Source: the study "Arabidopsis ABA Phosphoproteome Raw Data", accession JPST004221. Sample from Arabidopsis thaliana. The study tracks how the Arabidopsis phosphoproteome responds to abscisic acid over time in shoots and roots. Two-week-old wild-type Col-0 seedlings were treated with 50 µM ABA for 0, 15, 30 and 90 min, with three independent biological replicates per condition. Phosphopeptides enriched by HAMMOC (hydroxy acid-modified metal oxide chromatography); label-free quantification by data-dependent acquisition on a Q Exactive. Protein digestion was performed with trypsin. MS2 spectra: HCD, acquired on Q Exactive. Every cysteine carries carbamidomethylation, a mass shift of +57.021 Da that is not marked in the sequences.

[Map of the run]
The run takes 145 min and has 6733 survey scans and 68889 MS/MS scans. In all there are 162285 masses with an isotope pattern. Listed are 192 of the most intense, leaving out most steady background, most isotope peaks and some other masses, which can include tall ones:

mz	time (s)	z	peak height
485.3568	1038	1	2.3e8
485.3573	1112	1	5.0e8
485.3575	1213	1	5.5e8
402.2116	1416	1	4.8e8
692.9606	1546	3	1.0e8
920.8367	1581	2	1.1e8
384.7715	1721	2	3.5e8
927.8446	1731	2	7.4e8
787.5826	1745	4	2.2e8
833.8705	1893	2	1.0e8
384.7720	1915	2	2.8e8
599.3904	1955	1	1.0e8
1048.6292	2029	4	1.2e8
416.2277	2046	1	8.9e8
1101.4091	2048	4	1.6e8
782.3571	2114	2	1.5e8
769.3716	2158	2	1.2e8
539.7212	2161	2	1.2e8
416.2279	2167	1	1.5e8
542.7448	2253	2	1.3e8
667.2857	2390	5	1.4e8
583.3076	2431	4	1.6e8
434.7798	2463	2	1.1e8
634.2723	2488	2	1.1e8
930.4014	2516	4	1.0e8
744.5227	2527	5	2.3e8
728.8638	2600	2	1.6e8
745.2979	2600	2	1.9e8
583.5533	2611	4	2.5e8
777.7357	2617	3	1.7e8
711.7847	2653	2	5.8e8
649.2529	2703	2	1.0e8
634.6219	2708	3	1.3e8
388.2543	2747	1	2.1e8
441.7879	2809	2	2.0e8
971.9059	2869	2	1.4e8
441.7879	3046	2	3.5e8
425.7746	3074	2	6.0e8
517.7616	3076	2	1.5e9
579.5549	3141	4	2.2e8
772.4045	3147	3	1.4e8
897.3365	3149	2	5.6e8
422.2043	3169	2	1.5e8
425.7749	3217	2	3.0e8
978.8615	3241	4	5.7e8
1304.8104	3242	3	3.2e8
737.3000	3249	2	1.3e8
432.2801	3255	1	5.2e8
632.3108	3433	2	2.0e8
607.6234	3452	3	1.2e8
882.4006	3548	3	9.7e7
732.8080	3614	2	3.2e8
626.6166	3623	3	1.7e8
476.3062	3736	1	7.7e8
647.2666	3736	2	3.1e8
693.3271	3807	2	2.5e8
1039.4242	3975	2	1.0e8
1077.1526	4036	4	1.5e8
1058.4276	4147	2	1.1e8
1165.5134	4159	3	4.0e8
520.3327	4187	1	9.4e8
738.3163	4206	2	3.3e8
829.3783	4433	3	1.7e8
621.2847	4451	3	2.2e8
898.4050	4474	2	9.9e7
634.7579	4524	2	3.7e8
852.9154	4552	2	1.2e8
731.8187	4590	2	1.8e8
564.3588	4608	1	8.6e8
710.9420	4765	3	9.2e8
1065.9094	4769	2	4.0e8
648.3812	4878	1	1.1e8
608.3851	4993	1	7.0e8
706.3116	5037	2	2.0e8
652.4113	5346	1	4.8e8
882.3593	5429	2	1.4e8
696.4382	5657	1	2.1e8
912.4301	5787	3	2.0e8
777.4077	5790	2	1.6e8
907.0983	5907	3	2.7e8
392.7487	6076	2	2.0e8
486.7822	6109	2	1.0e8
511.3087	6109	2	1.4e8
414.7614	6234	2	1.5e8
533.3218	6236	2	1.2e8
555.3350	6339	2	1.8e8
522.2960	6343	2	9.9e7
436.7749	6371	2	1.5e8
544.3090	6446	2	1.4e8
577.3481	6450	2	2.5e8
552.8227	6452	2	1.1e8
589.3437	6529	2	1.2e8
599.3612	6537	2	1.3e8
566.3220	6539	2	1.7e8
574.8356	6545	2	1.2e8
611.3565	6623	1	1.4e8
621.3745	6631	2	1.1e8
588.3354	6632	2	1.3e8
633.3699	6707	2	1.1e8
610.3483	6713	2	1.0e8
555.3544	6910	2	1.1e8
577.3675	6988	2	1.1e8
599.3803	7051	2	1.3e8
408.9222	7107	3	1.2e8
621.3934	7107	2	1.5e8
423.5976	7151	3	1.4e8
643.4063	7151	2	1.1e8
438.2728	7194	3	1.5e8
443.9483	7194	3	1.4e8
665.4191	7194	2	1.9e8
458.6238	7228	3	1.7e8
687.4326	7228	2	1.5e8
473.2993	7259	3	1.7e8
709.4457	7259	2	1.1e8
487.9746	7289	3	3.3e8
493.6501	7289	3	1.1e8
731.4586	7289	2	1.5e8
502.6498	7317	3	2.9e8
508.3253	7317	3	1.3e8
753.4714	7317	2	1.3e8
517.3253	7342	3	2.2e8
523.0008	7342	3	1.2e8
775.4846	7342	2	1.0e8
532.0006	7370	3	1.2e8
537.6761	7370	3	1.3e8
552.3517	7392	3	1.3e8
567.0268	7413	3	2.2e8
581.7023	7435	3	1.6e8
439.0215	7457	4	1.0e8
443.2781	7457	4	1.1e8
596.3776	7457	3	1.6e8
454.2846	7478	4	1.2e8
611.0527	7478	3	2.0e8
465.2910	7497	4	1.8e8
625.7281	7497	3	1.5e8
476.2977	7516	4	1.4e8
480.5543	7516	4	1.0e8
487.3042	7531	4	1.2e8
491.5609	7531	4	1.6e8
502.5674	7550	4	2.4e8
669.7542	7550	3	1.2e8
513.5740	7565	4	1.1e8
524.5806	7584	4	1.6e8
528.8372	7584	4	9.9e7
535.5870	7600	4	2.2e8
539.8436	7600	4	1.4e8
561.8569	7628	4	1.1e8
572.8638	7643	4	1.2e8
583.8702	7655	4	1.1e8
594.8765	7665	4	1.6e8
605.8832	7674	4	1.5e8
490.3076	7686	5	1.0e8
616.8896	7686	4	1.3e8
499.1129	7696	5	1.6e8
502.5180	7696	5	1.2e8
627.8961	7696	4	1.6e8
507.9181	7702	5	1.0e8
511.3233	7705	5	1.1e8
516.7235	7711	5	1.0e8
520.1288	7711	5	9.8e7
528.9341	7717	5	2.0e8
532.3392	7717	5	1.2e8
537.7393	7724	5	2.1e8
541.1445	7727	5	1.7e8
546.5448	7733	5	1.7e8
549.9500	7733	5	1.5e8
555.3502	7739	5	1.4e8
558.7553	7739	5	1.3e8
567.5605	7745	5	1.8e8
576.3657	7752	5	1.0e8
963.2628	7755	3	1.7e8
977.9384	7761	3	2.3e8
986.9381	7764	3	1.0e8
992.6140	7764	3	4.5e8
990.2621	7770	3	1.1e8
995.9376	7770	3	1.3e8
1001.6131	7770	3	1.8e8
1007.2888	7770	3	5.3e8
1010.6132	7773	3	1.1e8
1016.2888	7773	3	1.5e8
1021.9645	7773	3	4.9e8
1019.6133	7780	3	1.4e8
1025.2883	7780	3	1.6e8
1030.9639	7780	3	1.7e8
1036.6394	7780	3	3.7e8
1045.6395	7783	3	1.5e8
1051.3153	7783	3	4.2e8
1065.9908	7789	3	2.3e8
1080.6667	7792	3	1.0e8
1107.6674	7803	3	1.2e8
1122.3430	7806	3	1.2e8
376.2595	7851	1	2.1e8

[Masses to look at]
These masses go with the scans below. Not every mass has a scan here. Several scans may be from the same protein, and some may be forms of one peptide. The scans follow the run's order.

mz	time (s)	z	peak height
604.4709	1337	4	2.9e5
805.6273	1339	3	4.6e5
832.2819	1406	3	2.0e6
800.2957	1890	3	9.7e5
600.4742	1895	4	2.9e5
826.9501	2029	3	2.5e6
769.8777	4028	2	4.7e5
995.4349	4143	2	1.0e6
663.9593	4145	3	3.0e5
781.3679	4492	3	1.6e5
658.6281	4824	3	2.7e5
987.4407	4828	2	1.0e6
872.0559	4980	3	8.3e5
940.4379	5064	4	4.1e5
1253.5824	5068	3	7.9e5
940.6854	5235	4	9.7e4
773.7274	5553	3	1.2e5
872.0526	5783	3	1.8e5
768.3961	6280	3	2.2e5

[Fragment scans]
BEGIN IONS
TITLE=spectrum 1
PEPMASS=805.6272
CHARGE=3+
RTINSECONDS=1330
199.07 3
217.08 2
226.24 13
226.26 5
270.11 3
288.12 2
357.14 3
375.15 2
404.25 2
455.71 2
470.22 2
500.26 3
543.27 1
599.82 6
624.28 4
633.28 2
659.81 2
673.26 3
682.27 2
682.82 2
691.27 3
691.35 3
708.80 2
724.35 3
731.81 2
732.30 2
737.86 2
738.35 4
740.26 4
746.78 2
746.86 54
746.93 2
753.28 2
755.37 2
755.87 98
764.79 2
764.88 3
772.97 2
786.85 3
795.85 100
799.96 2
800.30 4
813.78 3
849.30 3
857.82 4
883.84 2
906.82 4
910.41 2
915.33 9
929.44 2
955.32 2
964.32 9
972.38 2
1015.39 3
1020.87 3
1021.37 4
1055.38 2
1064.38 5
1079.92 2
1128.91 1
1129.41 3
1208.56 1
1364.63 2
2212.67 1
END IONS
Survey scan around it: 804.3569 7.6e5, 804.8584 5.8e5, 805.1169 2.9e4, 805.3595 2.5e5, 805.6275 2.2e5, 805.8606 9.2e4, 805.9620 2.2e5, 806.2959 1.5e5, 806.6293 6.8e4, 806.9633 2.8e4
Proposed sequence: ASESLDDAM[Oxidation]GDS[Phospho]DDGESHHTSR (confidence 99%)
Labelled peaks:
mz,ion
270.11,b3-H2O+
288.12,b3+
357.14,b4-H2O+
375.15,b4+
455.71,y8++
470.22,b5-H2O+
500.26,y4+
691.27,y13-H3PO4++
724.35,y6+
740.26,y13++
764.79,y14-H3PO4++
772.97,parent-H3PO4+++
799.96,parent-NH3+++
800.30,y15-H3PO4++
813.78,y14++
849.30,y15++
857.82,y16-H3PO4++
906.82,y16++
910.41,y8+
915.33,y17-H3PO4++
955.32,y17-H2O++
964.32,y17++
1015.39,y19-H3PO4++
1020.87,y18++
1021.37,y18++ M+1
1055.38,y19-H2O++
1064.38,y19++
1079.92,y20-H3PO4++
1128.91,y20++

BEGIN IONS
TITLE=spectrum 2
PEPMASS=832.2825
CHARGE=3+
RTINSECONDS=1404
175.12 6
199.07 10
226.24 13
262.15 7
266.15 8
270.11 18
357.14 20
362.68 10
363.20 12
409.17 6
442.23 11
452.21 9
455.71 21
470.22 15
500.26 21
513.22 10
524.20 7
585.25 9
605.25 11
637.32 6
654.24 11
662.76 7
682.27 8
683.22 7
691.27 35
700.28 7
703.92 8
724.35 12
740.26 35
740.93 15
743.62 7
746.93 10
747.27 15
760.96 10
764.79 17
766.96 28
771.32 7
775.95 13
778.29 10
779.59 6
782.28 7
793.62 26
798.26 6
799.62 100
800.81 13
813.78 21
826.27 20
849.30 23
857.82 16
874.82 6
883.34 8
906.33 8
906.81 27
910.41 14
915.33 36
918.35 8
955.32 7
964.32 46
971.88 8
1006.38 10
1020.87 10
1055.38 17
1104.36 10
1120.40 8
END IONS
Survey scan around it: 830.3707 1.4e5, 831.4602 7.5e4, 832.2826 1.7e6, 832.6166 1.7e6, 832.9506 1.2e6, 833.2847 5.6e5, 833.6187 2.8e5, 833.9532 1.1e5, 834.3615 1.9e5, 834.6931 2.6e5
Compared with scan 1, this peptide measures about 79.97 Da heavier. Shared peaks include that scan's y8+, y8++, y13++, y14++, y15++, y16++, y17++ and y18++. Moved by the same mass, divided by the ion's charge: scan 1's y19++ to 1104.36.
Proposed sequence: ASES[Phospho]LDDAM[Oxidation]GDS[Phospho]DDGESHHTSR (confidence 95%)
Labelled peaks:
mz,ion
175.12,y1+
262.15,y2+
270.11,b3-H2O+
357.14,b4-H3PO4+
362.68,y6++
363.20,y3+
455.71,y8++
470.22,b5-H3PO4+
500.26,y4+
513.22,y9++
585.25,b6-H3PO4+
605.25,y11-H3PO4++
637.32,y5+
654.24,y11++
662.76,y12-H3PO4++
683.22,b6+
691.27,y13-H3PO4++
700.28,b7-H3PO4+
724.35,y6+
740.26,y13++
764.79,y14-H3PO4++
771.32,b8-H3PO4+
779.59,y20+++
798.26,b7+
799.62,parent-H3PO4+++
813.78,y14++
826.27,parent-H2O+++
849.30,y15++
857.82,y16-H3PO4++
874.82,y16-CH4SO++
906.81,y16++
910.41,y8+
915.33,y17-H3PO4++
918.35,b9-H3PO4+
955.32,y17-H2O++
964.32,y17++
971.88,y18-H3PO4++
1020.87,y18++
1055.38,y19-H3PO4++
1104.36,y19++

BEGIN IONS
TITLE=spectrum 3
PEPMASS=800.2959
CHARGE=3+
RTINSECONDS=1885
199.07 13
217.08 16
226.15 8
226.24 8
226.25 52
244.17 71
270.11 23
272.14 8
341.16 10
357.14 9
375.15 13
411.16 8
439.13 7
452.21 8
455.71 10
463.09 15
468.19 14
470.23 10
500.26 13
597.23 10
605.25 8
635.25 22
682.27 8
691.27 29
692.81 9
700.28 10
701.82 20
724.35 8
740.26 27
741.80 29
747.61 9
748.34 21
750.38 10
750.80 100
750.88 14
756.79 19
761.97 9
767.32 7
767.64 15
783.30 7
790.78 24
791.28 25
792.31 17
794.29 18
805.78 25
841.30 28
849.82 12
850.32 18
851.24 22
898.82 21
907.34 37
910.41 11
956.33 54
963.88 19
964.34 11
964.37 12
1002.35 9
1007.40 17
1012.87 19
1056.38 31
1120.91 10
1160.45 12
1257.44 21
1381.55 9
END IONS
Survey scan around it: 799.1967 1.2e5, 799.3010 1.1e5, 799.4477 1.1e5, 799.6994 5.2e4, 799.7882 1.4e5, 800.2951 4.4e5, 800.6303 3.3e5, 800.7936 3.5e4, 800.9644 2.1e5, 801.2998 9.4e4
Against scan 1, the neutral mass is about 15.99 Da lighter. The peaks in common include that scan's b4+, y4+, y6+, y8+, y8++ and y13++. Moved by the same mass, divided by the ion's charge: scan 1's y14++ to 805.78, y15++ to 841.30, y16++ to 898.82, y17++ to 956.33, y18++ to 1012.87.
Proposed sequence: ASESLDDAMGDS[Phospho]DDGESHHTSR (confidence 99%)
Labelled peaks:
mz,ion
199.07,internal SE-H2O
217.08,internal SE
270.11,b3-H2O+
357.14,b4-H2O+
375.15,b4+
411.16,internal GESH
455.71,y8++
470.23,b5-H2O+
500.26,y4+
605.25,y11-H3PO4++
691.27,y13-H3PO4++
700.28,b7-H2O+
724.35,y6+
740.26,y13++
747.61,y20+++
756.79,y14-H3PO4++
767.64,parent-H3PO4+++
792.31,y15-H3PO4++
794.29,parent-H2O+++
805.78,y14++
841.30,y15++
849.82,y16-H3PO4++
850.32,y16-H3PO4++ M+1
898.82,y16++
907.34,y17-H3PO4++
910.41,y8+
956.33,y17++
963.88,y18-H3PO4++
1007.40,y19-H3PO4++
1012.87,y18++
1056.38,y19++
1120.91,y20++
1381.55,y13-H3PO4+

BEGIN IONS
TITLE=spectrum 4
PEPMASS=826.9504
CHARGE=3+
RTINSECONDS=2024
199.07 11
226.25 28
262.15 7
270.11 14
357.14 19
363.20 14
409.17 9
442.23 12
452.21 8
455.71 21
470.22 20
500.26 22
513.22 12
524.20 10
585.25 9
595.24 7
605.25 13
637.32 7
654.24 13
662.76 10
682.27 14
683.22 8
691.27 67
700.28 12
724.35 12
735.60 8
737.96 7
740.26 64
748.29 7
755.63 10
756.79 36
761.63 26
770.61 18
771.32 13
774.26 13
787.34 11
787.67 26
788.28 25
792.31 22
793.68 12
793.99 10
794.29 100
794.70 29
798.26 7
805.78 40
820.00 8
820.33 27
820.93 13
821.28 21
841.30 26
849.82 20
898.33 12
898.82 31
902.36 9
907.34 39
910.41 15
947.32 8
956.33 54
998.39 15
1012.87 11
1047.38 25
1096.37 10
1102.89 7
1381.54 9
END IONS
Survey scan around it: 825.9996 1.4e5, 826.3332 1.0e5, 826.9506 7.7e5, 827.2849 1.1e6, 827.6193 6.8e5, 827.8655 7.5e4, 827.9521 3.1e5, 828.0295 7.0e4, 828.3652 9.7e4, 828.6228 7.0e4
Compared with scan 3, the neutral mass is about 79.96 Da heavier. The peaks in common include scan 3's y8+, y8++, y13++, y14++, y15++, y16++, y17++ and y18++. Moved by the same mass, divided by the ion's charge: scan 3's y19++ to 1096.37, y20+++ to 774.26.
Proposed sequence: ASES[Phospho]LDDAMGDS[Phospho]DDGESHHTSR (confidence 95%)
Labelled peaks:
mz,ion
262.15,y2+
270.11,b3-H2O+
357.14,b4-H3PO4+
363.20,y3+
455.71,y8++
470.22,b5-H3PO4+
500.26,y4+
513.22,y9++
585.25,b6-H3PO4+
605.25,y11-H3PO4++
637.32,y5+
654.24,y11++
662.76,y12-H3PO4++
683.22,b6+
691.27,y13-H3PO4++
700.28,b7-H3PO4+
724.35,y6+
740.26,y13++
756.79,y14-H3PO4++
771.32,b8-H3PO4+
774.26,y20+++
792.31,y15-H3PO4++
794.29,parent-H3PO4+++
798.26,b7+
805.78,y14++
821.28,parent-NH3+++
841.30,y15++
849.82,y16-H3PO4++
898.82,y16++
902.36,b9-H3PO4+
907.34,y17-H3PO4++
910.41,y8+
947.32,y17-H2O++
956.33,y17++
1012.87,y18++
1047.38,y19-H3PO4++
1096.37,y19++
1381.54,y13-H3PO4+

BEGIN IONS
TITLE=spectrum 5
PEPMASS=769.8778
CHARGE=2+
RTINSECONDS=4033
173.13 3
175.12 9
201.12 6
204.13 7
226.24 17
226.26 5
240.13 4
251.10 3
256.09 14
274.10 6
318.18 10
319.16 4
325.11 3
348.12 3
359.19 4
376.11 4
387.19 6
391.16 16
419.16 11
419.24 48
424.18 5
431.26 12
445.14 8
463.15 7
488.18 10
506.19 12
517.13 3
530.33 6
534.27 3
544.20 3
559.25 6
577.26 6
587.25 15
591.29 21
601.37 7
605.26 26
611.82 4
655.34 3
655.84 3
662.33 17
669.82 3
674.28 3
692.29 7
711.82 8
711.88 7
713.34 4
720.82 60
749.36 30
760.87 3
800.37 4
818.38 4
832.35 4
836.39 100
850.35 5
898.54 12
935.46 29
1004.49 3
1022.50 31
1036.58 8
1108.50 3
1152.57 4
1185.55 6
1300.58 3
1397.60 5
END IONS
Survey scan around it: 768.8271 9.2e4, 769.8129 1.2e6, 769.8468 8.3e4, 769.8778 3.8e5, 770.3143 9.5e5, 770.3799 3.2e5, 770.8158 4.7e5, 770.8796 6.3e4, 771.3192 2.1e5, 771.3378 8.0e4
Proposed sequence: ISGESS[Phospho]PSLAVINGK (confidence 65%) or ISGES[Phospho]SPSLAVINGK (confidence 25%)
Localization is not certain.
Labelled peaks (best match):
mz,ion
173.13,a2+
201.12,b2+
204.13,y2+
240.13,b3-H2O+
318.18,y3+
359.19,a4+
387.19,b4+
431.26,y4+
530.33,y5+
601.37,y6+
669.82,y13++
713.34,y14++
760.87,parent-H2O++
898.54,y9+
1108.50,b11+
1152.57,y11+

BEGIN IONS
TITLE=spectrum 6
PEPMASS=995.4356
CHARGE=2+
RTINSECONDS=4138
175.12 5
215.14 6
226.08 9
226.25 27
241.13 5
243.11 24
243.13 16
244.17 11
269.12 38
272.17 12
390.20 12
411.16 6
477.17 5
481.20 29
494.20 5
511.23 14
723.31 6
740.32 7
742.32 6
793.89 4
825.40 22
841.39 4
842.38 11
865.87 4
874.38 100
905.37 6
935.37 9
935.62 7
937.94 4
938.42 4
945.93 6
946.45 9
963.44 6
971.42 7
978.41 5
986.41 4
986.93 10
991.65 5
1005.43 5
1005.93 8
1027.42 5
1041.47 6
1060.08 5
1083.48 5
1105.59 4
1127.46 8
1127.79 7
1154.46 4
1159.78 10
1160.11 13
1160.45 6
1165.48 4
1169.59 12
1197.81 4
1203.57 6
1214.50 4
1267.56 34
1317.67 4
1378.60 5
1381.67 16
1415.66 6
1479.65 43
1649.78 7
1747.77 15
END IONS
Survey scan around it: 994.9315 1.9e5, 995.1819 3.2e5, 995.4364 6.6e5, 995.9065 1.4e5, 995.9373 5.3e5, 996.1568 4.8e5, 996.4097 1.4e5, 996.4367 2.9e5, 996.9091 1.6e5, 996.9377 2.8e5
Proposed sequence: NQPGNPDPEAEVM[Oxidation]ALS[Phospho]PK (confidence 99%)
Labelled peaks:
mz,ion
226.08,b2-NH3+
243.11,b2+
244.17,y2+
269.12,internal PGN
411.16,y3+
481.20,internal PGNPD
494.20,b5-NH3+
511.23,b5+
723.31,b7+
740.32,y13++
742.32,y6+
825.40,y16-H3PO4++
841.39,y7+
842.38,y16-CH4SO++
865.87,y16-NH3++
874.38,y16++
938.42,y17++
946.45,parent-H3PO4++
963.44,parent-CH4SO++
986.93,parent-NH3++
1041.47,y9+
1169.59,y11-H3PO4+
1203.57,y11-CH4SO+
1267.56,y11+
1381.67,y13-H3PO4+
1479.65,y13+
1649.78,y16-H3PO4+
1747.77,y16+

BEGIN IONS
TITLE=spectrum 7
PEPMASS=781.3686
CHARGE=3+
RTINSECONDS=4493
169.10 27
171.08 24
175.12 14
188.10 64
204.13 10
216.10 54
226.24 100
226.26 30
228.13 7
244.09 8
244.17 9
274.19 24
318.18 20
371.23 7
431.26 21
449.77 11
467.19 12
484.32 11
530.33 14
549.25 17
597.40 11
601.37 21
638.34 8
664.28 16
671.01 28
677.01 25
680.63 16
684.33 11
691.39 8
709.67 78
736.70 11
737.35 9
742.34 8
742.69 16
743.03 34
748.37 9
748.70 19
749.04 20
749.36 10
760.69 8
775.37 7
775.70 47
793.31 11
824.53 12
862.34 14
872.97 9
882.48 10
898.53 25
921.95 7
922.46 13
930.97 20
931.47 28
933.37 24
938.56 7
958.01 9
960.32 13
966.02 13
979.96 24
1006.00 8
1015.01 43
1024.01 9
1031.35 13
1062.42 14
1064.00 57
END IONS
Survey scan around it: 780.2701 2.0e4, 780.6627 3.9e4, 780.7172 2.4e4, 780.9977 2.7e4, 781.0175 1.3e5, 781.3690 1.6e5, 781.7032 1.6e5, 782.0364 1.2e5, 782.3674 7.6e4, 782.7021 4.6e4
Proposed sequence: NTPAPSRIS[Phospho]GESS[Phospho]PSLAVINGK (confidence 25%) or NTPAPS[Phospho]RISGESS[Phospho]PSLAVINGK (confidence 20%) or NTPAPSRISGES[Phospho]S[Phospho]PSLAVINGK (confidence 15%) or NTPAPSRIS[Phospho]GES[Phospho]SPSLAVINGK (confidence 10%)
Localization is not certain.
Labelled peaks (best match):
mz,ion
188.10,a2+
204.13,y2+
216.10,b2+
318.18,y3+
371.23,internal SLAV
431.26,y4+
449.77,y9++
530.33,y5+
601.37,y6+
709.67,y20+++
775.37,parent-H2O+++
898.53,y9+
930.97,y18-H3PO4++
931.47,y18-H3PO4++ M+1
979.96,y18++
1015.01,y20-H3PO4++
1064.00,y20++

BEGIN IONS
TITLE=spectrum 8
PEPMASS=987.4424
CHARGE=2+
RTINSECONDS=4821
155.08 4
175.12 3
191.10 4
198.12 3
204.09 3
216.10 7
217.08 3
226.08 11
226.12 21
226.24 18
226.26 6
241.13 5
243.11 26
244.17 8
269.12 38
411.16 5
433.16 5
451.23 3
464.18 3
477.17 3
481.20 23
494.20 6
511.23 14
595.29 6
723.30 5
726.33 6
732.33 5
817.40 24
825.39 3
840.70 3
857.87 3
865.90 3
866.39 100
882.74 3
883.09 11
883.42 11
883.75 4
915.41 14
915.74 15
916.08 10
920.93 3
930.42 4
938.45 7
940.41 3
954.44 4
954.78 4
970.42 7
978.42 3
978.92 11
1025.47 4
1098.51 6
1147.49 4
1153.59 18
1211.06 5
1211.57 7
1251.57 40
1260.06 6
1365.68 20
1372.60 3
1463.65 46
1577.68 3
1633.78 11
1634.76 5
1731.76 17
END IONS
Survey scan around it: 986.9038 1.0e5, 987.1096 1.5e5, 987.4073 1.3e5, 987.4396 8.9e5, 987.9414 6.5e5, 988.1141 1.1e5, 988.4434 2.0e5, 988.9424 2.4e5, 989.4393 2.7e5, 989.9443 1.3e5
Compared with scan 6, the neutral mass is about 15.99 Da lighter. The peaks in common include scan 6's b2+, b5+, b7+, y2+ and y3+. Moved by the same mass: that scan's y6+ to 726.33, y7+ to 825.39, y9+ to 1025.47, y11+ to 1251.57, y13+ to 1463.65.
Proposed sequence: NQPGNPDPEAEVMALS[Phospho]PK (confidence 99%)
Labelled peaks:
mz,ion
155.08,internal PG
198.12,internal QP-CO
226.08,b2-NH3+
226.12,internal QP
243.11,b2+
244.17,y2+
269.12,internal PGN
411.16,y3+
481.20,internal PGNPD
494.20,b5-NH3+
511.23,b5+
595.29,y5+
723.30,b7+
726.33,y6+
732.33,y13++
817.40,y16-H3PO4++
825.39,y7+
857.87,y16-NH3++
866.39,y16++
930.42,y17++
938.45,parent-H3PO4++
954.44,y8+
978.92,parent-NH3++
1025.47,y9+
1153.59,y11-H3PO4+
1251.57,y11+
1365.68,y13-H3PO4+
1463.65,y13+
1577.68,y14+
1633.78,y16-H3PO4+
1731.76,y16+

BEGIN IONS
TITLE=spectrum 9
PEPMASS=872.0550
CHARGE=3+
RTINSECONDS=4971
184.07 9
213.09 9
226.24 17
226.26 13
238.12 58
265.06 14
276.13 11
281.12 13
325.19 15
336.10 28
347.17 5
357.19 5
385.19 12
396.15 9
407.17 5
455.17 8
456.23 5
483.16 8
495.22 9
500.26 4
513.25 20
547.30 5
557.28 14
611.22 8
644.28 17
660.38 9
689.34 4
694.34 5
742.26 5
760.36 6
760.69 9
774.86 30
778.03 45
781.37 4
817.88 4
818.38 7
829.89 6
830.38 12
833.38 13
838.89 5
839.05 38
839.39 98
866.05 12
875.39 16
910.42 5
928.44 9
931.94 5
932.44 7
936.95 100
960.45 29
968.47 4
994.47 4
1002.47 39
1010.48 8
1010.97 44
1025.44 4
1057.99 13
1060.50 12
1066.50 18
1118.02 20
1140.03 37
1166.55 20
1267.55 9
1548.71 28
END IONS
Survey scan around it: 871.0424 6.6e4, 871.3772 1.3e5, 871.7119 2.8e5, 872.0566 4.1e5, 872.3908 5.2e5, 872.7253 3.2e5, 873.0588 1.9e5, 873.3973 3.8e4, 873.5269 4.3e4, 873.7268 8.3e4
Proposed sequence: S[Phospho]PAFQMPVQPALNQDESHGPNNR (confidence 99%)
Labelled peaks:
mz,ion
238.12,b3-H3PO4+
265.06,b2+
276.13,internal FQ
325.19,internal PVQ
336.10,b3+
347.17,internal AFQ
385.19,b4-H3PO4+
407.17,internal FQM
455.17,a4+
456.23,internal QMPV
483.16,b4+
500.26,y4+
513.25,b5-H3PO4+
557.28,y5+
611.22,b5+
644.28,b6-H3PO4+
694.34,y6+
742.26,b6+
760.36,y20+++
760.69,y20+++ M+1
774.86,y14++
781.37,y7+
829.89,y15-H2O++
830.38,y15-NH3++
838.89,y15++
839.39,parent-H3PO4+++
866.05,parent-H2O+++
910.42,y8+
928.44,y17-NH3++
936.95,y17++
968.47,b9-H3PO4+
1002.47,y18++
1025.44,y9+
1057.99,y19-NH3++
1066.50,y19++
1140.03,y20++
1166.55,y21-H2O++
1267.55,y11+
1548.71,y14+

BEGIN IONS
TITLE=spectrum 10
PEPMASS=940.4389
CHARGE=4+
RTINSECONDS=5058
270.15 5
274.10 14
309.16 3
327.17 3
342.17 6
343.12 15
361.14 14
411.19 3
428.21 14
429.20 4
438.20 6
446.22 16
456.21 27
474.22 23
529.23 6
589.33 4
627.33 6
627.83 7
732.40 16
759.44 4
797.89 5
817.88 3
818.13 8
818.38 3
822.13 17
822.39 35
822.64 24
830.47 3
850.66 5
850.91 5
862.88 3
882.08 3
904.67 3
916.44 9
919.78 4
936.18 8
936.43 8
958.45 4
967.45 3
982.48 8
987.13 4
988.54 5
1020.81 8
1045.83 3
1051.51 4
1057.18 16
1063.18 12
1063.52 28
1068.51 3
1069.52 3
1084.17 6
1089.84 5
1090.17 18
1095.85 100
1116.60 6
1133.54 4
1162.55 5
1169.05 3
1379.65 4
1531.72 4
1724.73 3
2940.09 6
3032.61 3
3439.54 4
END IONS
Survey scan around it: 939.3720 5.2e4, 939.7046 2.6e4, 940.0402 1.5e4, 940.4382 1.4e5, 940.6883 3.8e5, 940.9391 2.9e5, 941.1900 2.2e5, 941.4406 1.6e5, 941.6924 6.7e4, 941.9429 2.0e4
Proposed sequence: SGESLPQTSDLGNHSNTTTGGSS[Phospho]PLHQSAAGISLVDR (confidence 70%) or SGESLPQTSDLGNHSNTTTGGS[Phospho]SPLHQSAAGISLVDR (confidence 15%)
Localization is not certain.
Labelled peaks (best match):
mz,ion
274.10,b3+
309.16,internal PQT-H2O
327.17,internal PQT
343.12,b4-H2O+
361.14,b4+
446.22,a5+
456.21,b5-H2O+
474.22,b5+
529.23,internal PQTSD
589.33,y5+
627.33,y12++
627.83,y12++ M+1
732.40,y14++
759.44,y7+
830.47,y8+
850.91,y16-NH3++
882.08,y26+++
916.44,y18++
919.78,y27+++
936.18,parent-NH3++++
936.43,parent-NH3++++ M+1
958.45,y19-NH3++
987.13,y29+++
988.54,y10+
1020.81,y30+++
1095.85,y32+++
1116.60,y11+
1133.54,y33+++
1162.55,y34+++

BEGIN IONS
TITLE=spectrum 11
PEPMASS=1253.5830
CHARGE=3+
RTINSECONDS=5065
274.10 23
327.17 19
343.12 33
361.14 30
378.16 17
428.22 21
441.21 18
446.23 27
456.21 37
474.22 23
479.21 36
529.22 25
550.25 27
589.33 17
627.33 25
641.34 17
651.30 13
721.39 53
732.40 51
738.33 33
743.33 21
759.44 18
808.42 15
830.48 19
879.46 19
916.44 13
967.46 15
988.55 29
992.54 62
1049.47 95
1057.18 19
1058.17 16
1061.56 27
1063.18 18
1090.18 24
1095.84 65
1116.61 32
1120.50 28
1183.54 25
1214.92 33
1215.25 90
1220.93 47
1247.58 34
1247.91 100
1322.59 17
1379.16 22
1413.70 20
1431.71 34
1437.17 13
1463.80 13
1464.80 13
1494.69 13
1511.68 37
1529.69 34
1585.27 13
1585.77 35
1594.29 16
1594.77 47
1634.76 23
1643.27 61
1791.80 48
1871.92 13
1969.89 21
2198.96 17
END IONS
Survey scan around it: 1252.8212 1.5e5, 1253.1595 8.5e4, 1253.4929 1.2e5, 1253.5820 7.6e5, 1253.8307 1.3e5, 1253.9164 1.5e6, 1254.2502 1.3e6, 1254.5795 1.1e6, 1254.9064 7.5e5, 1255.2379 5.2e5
Proposed sequence: SGESLPQTSDLGNHSNTTTGGSS[Phospho]PLHQSAAGISLVDR (confidence 65%) or SGESLPQTSDLGNHSNTTTGGS[Phospho]SPLHQSAAGISLVDR (confidence 10%)
Localization is not certain.
Labelled peaks (best match):
mz,ion
274.10,b3+
327.17,internal PQT
343.12,b4-H2O+
361.14,b4+
446.23,a5+
456.21,b5-H2O+
474.22,b5+
529.22,internal PQTSD
589.33,y5+
627.33,y12++
732.40,y14++
759.44,y7+
830.48,y8+
916.44,y18++
988.55,y10+
1116.61,y11+
1220.93,parent-H3PO4+++
1247.58,parent-H2O+++
1247.91,parent-NH3+++
1322.59,y26++
1379.16,y27++
1463.80,y14+
1464.80,y14+ M+1
1594.29,y32-H3PO4++
1634.76,y32-NH3++
1643.27,y32++

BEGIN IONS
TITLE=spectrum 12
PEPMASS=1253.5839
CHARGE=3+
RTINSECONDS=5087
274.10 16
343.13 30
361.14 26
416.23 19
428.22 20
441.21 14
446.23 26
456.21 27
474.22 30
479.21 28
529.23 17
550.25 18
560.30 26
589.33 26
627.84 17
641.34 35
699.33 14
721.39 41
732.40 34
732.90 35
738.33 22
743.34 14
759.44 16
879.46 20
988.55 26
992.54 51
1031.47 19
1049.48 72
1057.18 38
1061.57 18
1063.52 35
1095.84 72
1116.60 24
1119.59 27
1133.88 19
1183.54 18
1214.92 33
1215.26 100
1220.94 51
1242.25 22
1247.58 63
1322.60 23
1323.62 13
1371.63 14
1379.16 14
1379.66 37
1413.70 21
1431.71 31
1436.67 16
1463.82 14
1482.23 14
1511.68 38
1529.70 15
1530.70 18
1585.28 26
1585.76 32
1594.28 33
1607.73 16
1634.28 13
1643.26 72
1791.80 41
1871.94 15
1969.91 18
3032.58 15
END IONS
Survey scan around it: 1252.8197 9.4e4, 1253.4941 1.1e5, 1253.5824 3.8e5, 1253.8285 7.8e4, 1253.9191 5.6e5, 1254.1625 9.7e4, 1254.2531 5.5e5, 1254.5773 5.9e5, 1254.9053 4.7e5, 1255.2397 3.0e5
Proposed sequence: SGESLPQTSDLGNHSNTTTGGSS[Phospho]PLHQSAAGISLVDR (confidence 40%) or SGESLPQTSDLGNHS[Phospho]NTTTGGSSPLHQSAAGISLVDR (confidence 15%) or SGESLPQTSDLGNHSNTTTGGS[Phospho]SPLHQSAAGISLVDR (confidence 10%) or SGESLPQTSDLGNHSNTT[Phospho]TGGSSPLHQSAAGISLVDR (confidence 5%)
Localization is not certain.
Labelled peaks (best match):
mz,ion
274.10,b3+
343.13,b4-H2O+
361.14,b4+
446.23,a5+
456.21,b5-H2O+
474.22,b5+
529.23,internal PQTSD
589.33,y5+
699.33,b7+
732.40,y14++
732.90,y14++ M+1
759.44,y7+
988.55,y10+
1116.60,y11+
1220.94,parent-H3PO4+++
1247.58,parent-H2O+++
1379.16,y27++
1379.66,y27++ M+1
1436.67,y28++
1530.70,y30++
1594.28,y32-H3PO4++
1634.28,y32-H2O++
1643.26,y32++

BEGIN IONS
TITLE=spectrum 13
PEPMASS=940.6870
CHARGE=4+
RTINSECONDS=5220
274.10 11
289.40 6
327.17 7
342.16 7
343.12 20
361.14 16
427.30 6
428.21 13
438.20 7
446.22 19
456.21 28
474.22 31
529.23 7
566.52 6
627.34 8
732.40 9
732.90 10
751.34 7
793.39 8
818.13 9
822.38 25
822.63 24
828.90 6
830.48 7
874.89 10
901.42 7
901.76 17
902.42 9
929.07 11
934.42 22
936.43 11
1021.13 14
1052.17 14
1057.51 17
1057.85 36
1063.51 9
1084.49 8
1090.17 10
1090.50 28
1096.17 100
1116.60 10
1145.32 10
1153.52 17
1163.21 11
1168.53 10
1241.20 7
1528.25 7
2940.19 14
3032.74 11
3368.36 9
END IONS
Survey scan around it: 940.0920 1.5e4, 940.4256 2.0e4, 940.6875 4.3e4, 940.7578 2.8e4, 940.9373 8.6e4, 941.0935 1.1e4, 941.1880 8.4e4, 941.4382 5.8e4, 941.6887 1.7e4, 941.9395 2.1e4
Proposed sequence: SGESLPQTSDLGNHSNTTTGGSS[Phospho]PLHQSAAGISLVDR isolated at M+1 (confidence 45%) or SGESLPQTSDLGNHSNTTTGGS[Phospho]SPLHQSAAGISLVDR isolated at M+1 (confidence 10%) or SGESLPQTSDLGNHS[Phospho]NTTTGGSSPLHQSAAGISLVDR isolated at M+1 (confidence 10%) or SGESLPQTS[Phospho]DLGNHSNTTTGGSSPLHQSAAGISLVDR isolated at M+1 (confidence 5%)
Localization is not certain.
Labelled peaks (best match):
mz,ion
274.10,b3+
327.17,internal PQT
343.12,b4-H2O+
361.14,b4+
446.22,a5+
456.21,b5-H2O+
474.22,b5+
529.23,internal PQTSD
627.34,y12++
732.40,y14++
732.90,y14++ M+1
830.48,y8+
1063.51,y31+++
1116.60,y11+
1168.53,y23++

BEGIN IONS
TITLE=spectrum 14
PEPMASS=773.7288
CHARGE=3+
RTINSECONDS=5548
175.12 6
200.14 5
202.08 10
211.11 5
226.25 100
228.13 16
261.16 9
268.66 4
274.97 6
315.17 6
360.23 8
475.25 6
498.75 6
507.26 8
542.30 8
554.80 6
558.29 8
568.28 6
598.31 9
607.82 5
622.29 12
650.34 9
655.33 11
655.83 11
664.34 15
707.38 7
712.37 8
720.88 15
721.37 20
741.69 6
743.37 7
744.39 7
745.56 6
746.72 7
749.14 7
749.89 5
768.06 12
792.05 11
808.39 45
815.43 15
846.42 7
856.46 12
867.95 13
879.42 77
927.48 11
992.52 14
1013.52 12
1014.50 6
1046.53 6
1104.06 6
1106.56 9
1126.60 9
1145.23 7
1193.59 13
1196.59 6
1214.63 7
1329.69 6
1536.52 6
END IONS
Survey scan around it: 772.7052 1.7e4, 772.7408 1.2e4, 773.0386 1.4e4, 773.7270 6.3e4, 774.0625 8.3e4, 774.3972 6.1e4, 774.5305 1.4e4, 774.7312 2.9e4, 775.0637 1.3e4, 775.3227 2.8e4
Proposed sequence: LNDNKPPFSISNIASVM[Oxidation]DVGGK (confidence 99%)
Labelled peaks:
mz,ion
200.14,a2+
202.08,internal SN
211.11,b2-NH3+
228.13,b2+
261.16,y3+
315.17,a3+
360.23,y4+
475.25,y5+
498.75,b9-NH3++
507.26,b9++
542.30,internal PPFSI
554.80,b10-H2O++
568.28,b5-NH3+
598.31,b11-H2O++
622.29,y6+
655.33,b12-H2O++
655.83,b12-NH3++
664.34,b12++
712.37,b13-NH3++
720.88,b13++
721.37,y7+
744.39,y8-CH4SO+
768.06,parent-NH3+++
808.39,y8+
815.43,y9-CH4SO+
867.95,y17++
879.42,y9+
992.52,y10+
1013.52,b9+
1046.53,y20++
1106.56,y11+
1126.60,b10+
1193.59,y12+
1196.59,b11-NH3+

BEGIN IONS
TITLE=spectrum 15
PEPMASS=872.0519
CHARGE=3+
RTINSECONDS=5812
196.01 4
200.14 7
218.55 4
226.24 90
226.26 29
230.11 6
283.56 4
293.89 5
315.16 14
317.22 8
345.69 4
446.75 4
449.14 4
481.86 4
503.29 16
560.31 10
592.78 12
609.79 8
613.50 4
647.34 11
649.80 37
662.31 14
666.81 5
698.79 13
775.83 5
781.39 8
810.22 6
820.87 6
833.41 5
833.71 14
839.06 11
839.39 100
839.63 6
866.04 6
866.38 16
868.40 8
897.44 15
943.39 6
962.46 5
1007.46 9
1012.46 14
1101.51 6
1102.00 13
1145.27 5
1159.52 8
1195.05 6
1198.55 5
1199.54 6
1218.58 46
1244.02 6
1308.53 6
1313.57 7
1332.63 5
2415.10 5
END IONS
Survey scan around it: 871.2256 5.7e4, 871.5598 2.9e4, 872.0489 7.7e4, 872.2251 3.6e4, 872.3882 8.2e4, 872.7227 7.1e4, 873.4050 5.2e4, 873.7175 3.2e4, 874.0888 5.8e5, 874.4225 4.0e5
Proposed sequence: TQSSKPS[Phospho]FDIEDWDSYSGQTVR isolated at M+1 (confidence 90%)
Labelled peaks:
mz,ion
230.11,b2+
315.16,b6++
503.29,y4+
560.31,y5+
647.34,y6+
839.06,parent-H3PO4+++
839.39,parent-H3PO4+++ M+1
866.04,parent-NH3+++
866.38,parent-NH3+++ M+1
897.44,y8+
943.39,b8+
1012.46,y9+
1198.55,y10+
1313.57,y11+

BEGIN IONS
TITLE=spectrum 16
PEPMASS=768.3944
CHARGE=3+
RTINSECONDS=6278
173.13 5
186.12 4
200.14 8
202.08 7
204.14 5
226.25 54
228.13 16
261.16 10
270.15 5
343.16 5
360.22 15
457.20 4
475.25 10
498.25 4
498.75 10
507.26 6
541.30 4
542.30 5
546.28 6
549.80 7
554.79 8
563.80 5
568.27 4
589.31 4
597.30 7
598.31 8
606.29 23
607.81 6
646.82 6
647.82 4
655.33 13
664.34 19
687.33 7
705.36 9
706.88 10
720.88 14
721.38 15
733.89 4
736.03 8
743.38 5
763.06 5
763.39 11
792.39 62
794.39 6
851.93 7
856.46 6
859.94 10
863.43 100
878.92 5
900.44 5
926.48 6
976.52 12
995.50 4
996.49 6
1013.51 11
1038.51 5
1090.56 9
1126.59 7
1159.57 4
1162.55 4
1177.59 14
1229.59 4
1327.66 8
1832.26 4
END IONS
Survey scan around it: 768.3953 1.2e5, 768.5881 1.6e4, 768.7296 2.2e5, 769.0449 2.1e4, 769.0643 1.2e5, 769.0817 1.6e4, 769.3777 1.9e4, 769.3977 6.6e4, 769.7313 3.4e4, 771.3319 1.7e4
Against scan 14, the neutral mass is about 16.00 Da lighter. Shared peaks include that scan's b9+, b9++, b10+, b12++, b13++, y3+, y4+ and y5+. Moved by the same mass: scan 14's y6+ to 606.29, y7+ to 705.36, y8+ to 792.39, y9+ to 863.43, y10+ to 976.52.
Proposed sequence: LNDNKPPFSISNIASVMDVGGK (confidence 99%)
Labelled peaks:
mz,ion
186.12,y2-H2O+
200.14,a2+
202.08,internal SN
204.14,y2+
228.13,b2+
261.16,y3+
343.16,b3+
360.22,y4+
457.20,b4+
475.25,y5+
498.25,b9-H2O++
498.75,b9-NH3++
507.26,b9++
554.79,b10-H2O++
563.80,b10++
568.27,b5-NH3+
598.31,b11-H2O++
606.29,y6+
655.33,b12-H2O++
664.34,b12++
705.36,y7+
720.88,b13++
721.38,b13++ M+1
792.39,y8+
859.94,y17++
863.43,y9+
926.48,b8+
976.52,y10+
995.50,b9-H2O+
1013.51,b9+
1038.51,y20++
1090.56,y11+
1126.59,b10+
1159.57,y12-H2O+
1177.59,y12+
1327.66,b12+

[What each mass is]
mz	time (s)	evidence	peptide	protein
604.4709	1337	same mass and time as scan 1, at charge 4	ASESLDDAM[Oxidation]GDS[Phospho]DDGESHHTSR	EOL1
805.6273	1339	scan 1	ASESLDDAM[Oxidation]GDS[Phospho]DDGESHHTSR	EOL1
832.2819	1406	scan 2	ASES[Phospho]LDDAM[Oxidation]GDS[Phospho]DDGESHHTSR	EOL1
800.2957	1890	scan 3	ASESLDDAMGDS[Phospho]DDGESHHTSR	EOL1
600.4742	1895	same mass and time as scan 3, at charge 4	ASESLDDAMGDS[Phospho]DDGESHHTSR	EOL1
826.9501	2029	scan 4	ASES[Phospho]LDDAMGDS[Phospho]DDGESHHTSR	EOL1
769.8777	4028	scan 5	ISGESS[Phospho]PSLAVINGK (site uncertain)	OSCA1
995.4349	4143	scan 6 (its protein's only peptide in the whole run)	NQPGNPDPEAEVM[Oxidation]ALS[Phospho]PK	IDD7 (rests on one peptide)
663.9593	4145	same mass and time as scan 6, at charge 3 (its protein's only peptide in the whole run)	NQPGNPDPEAEVM[Oxidation]ALS[Phospho]PK	IDD7 (rests on one peptide)
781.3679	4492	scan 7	NTPAPSRIS[Phospho]GESS[Phospho]PSLAVINGK (only a guess)	OSCA1, if the peptide is right
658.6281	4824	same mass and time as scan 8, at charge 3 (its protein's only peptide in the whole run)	NQPGNPDPEAEVMALS[Phospho]PK	IDD7 (rests on one peptide)
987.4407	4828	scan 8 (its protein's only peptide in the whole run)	NQPGNPDPEAEVMALS[Phospho]PK	IDD7 (rests on one peptide)
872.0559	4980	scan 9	S[Phospho]PAFQMPVQPALNQDESHGPNNR	KRR-R motif-containing protein 1 (A0A7G2F802)
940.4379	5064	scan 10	SGESLPQTSDLGNHSNTTTGGSS[Phospho]PLHQSAAGISLVDR (site uncertain)	KRR-R motif-containing protein 1 (A0A7G2F802)
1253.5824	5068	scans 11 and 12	SGESLPQTSDLGNHSNTTTGGSS[Phospho]PLHQSAAGISLVDR (uncertain)	KRR-R motif-containing protein 1 (A0A7G2F802), if the peptide is right
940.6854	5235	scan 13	SGESLPQTSDLGNHSNTTTGGSS[Phospho]PLHQSAAGISLVDR isolated at M+1 (only a guess)	KRR-R motif-containing protein 1 (A0A7G2F802), if the peptide is right
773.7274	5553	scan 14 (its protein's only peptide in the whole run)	LNDNKPPFSISNIASVM[Oxidation]DVGGK	HMGS (rests on one peptide)
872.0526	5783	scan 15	TQSSKPS[Phospho]FDIEDWDSYSGQTVR isolated at M+1	Uncharacterized protein (A0A5S9XD64)
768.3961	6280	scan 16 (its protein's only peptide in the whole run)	LNDNKPPFSISNIASVMDVGGK	HMGS (rests on one peptide)

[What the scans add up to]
- Scans 9 and 10: 2 peptides of KRR-R motif-containing protein 1 (AT9943_LOCUS18663, A0A7G2F802). These scans cover residues 1124-1160 and 1465-1487 of its 1776 residues. Scans 11, 12 and 13 may belong here too.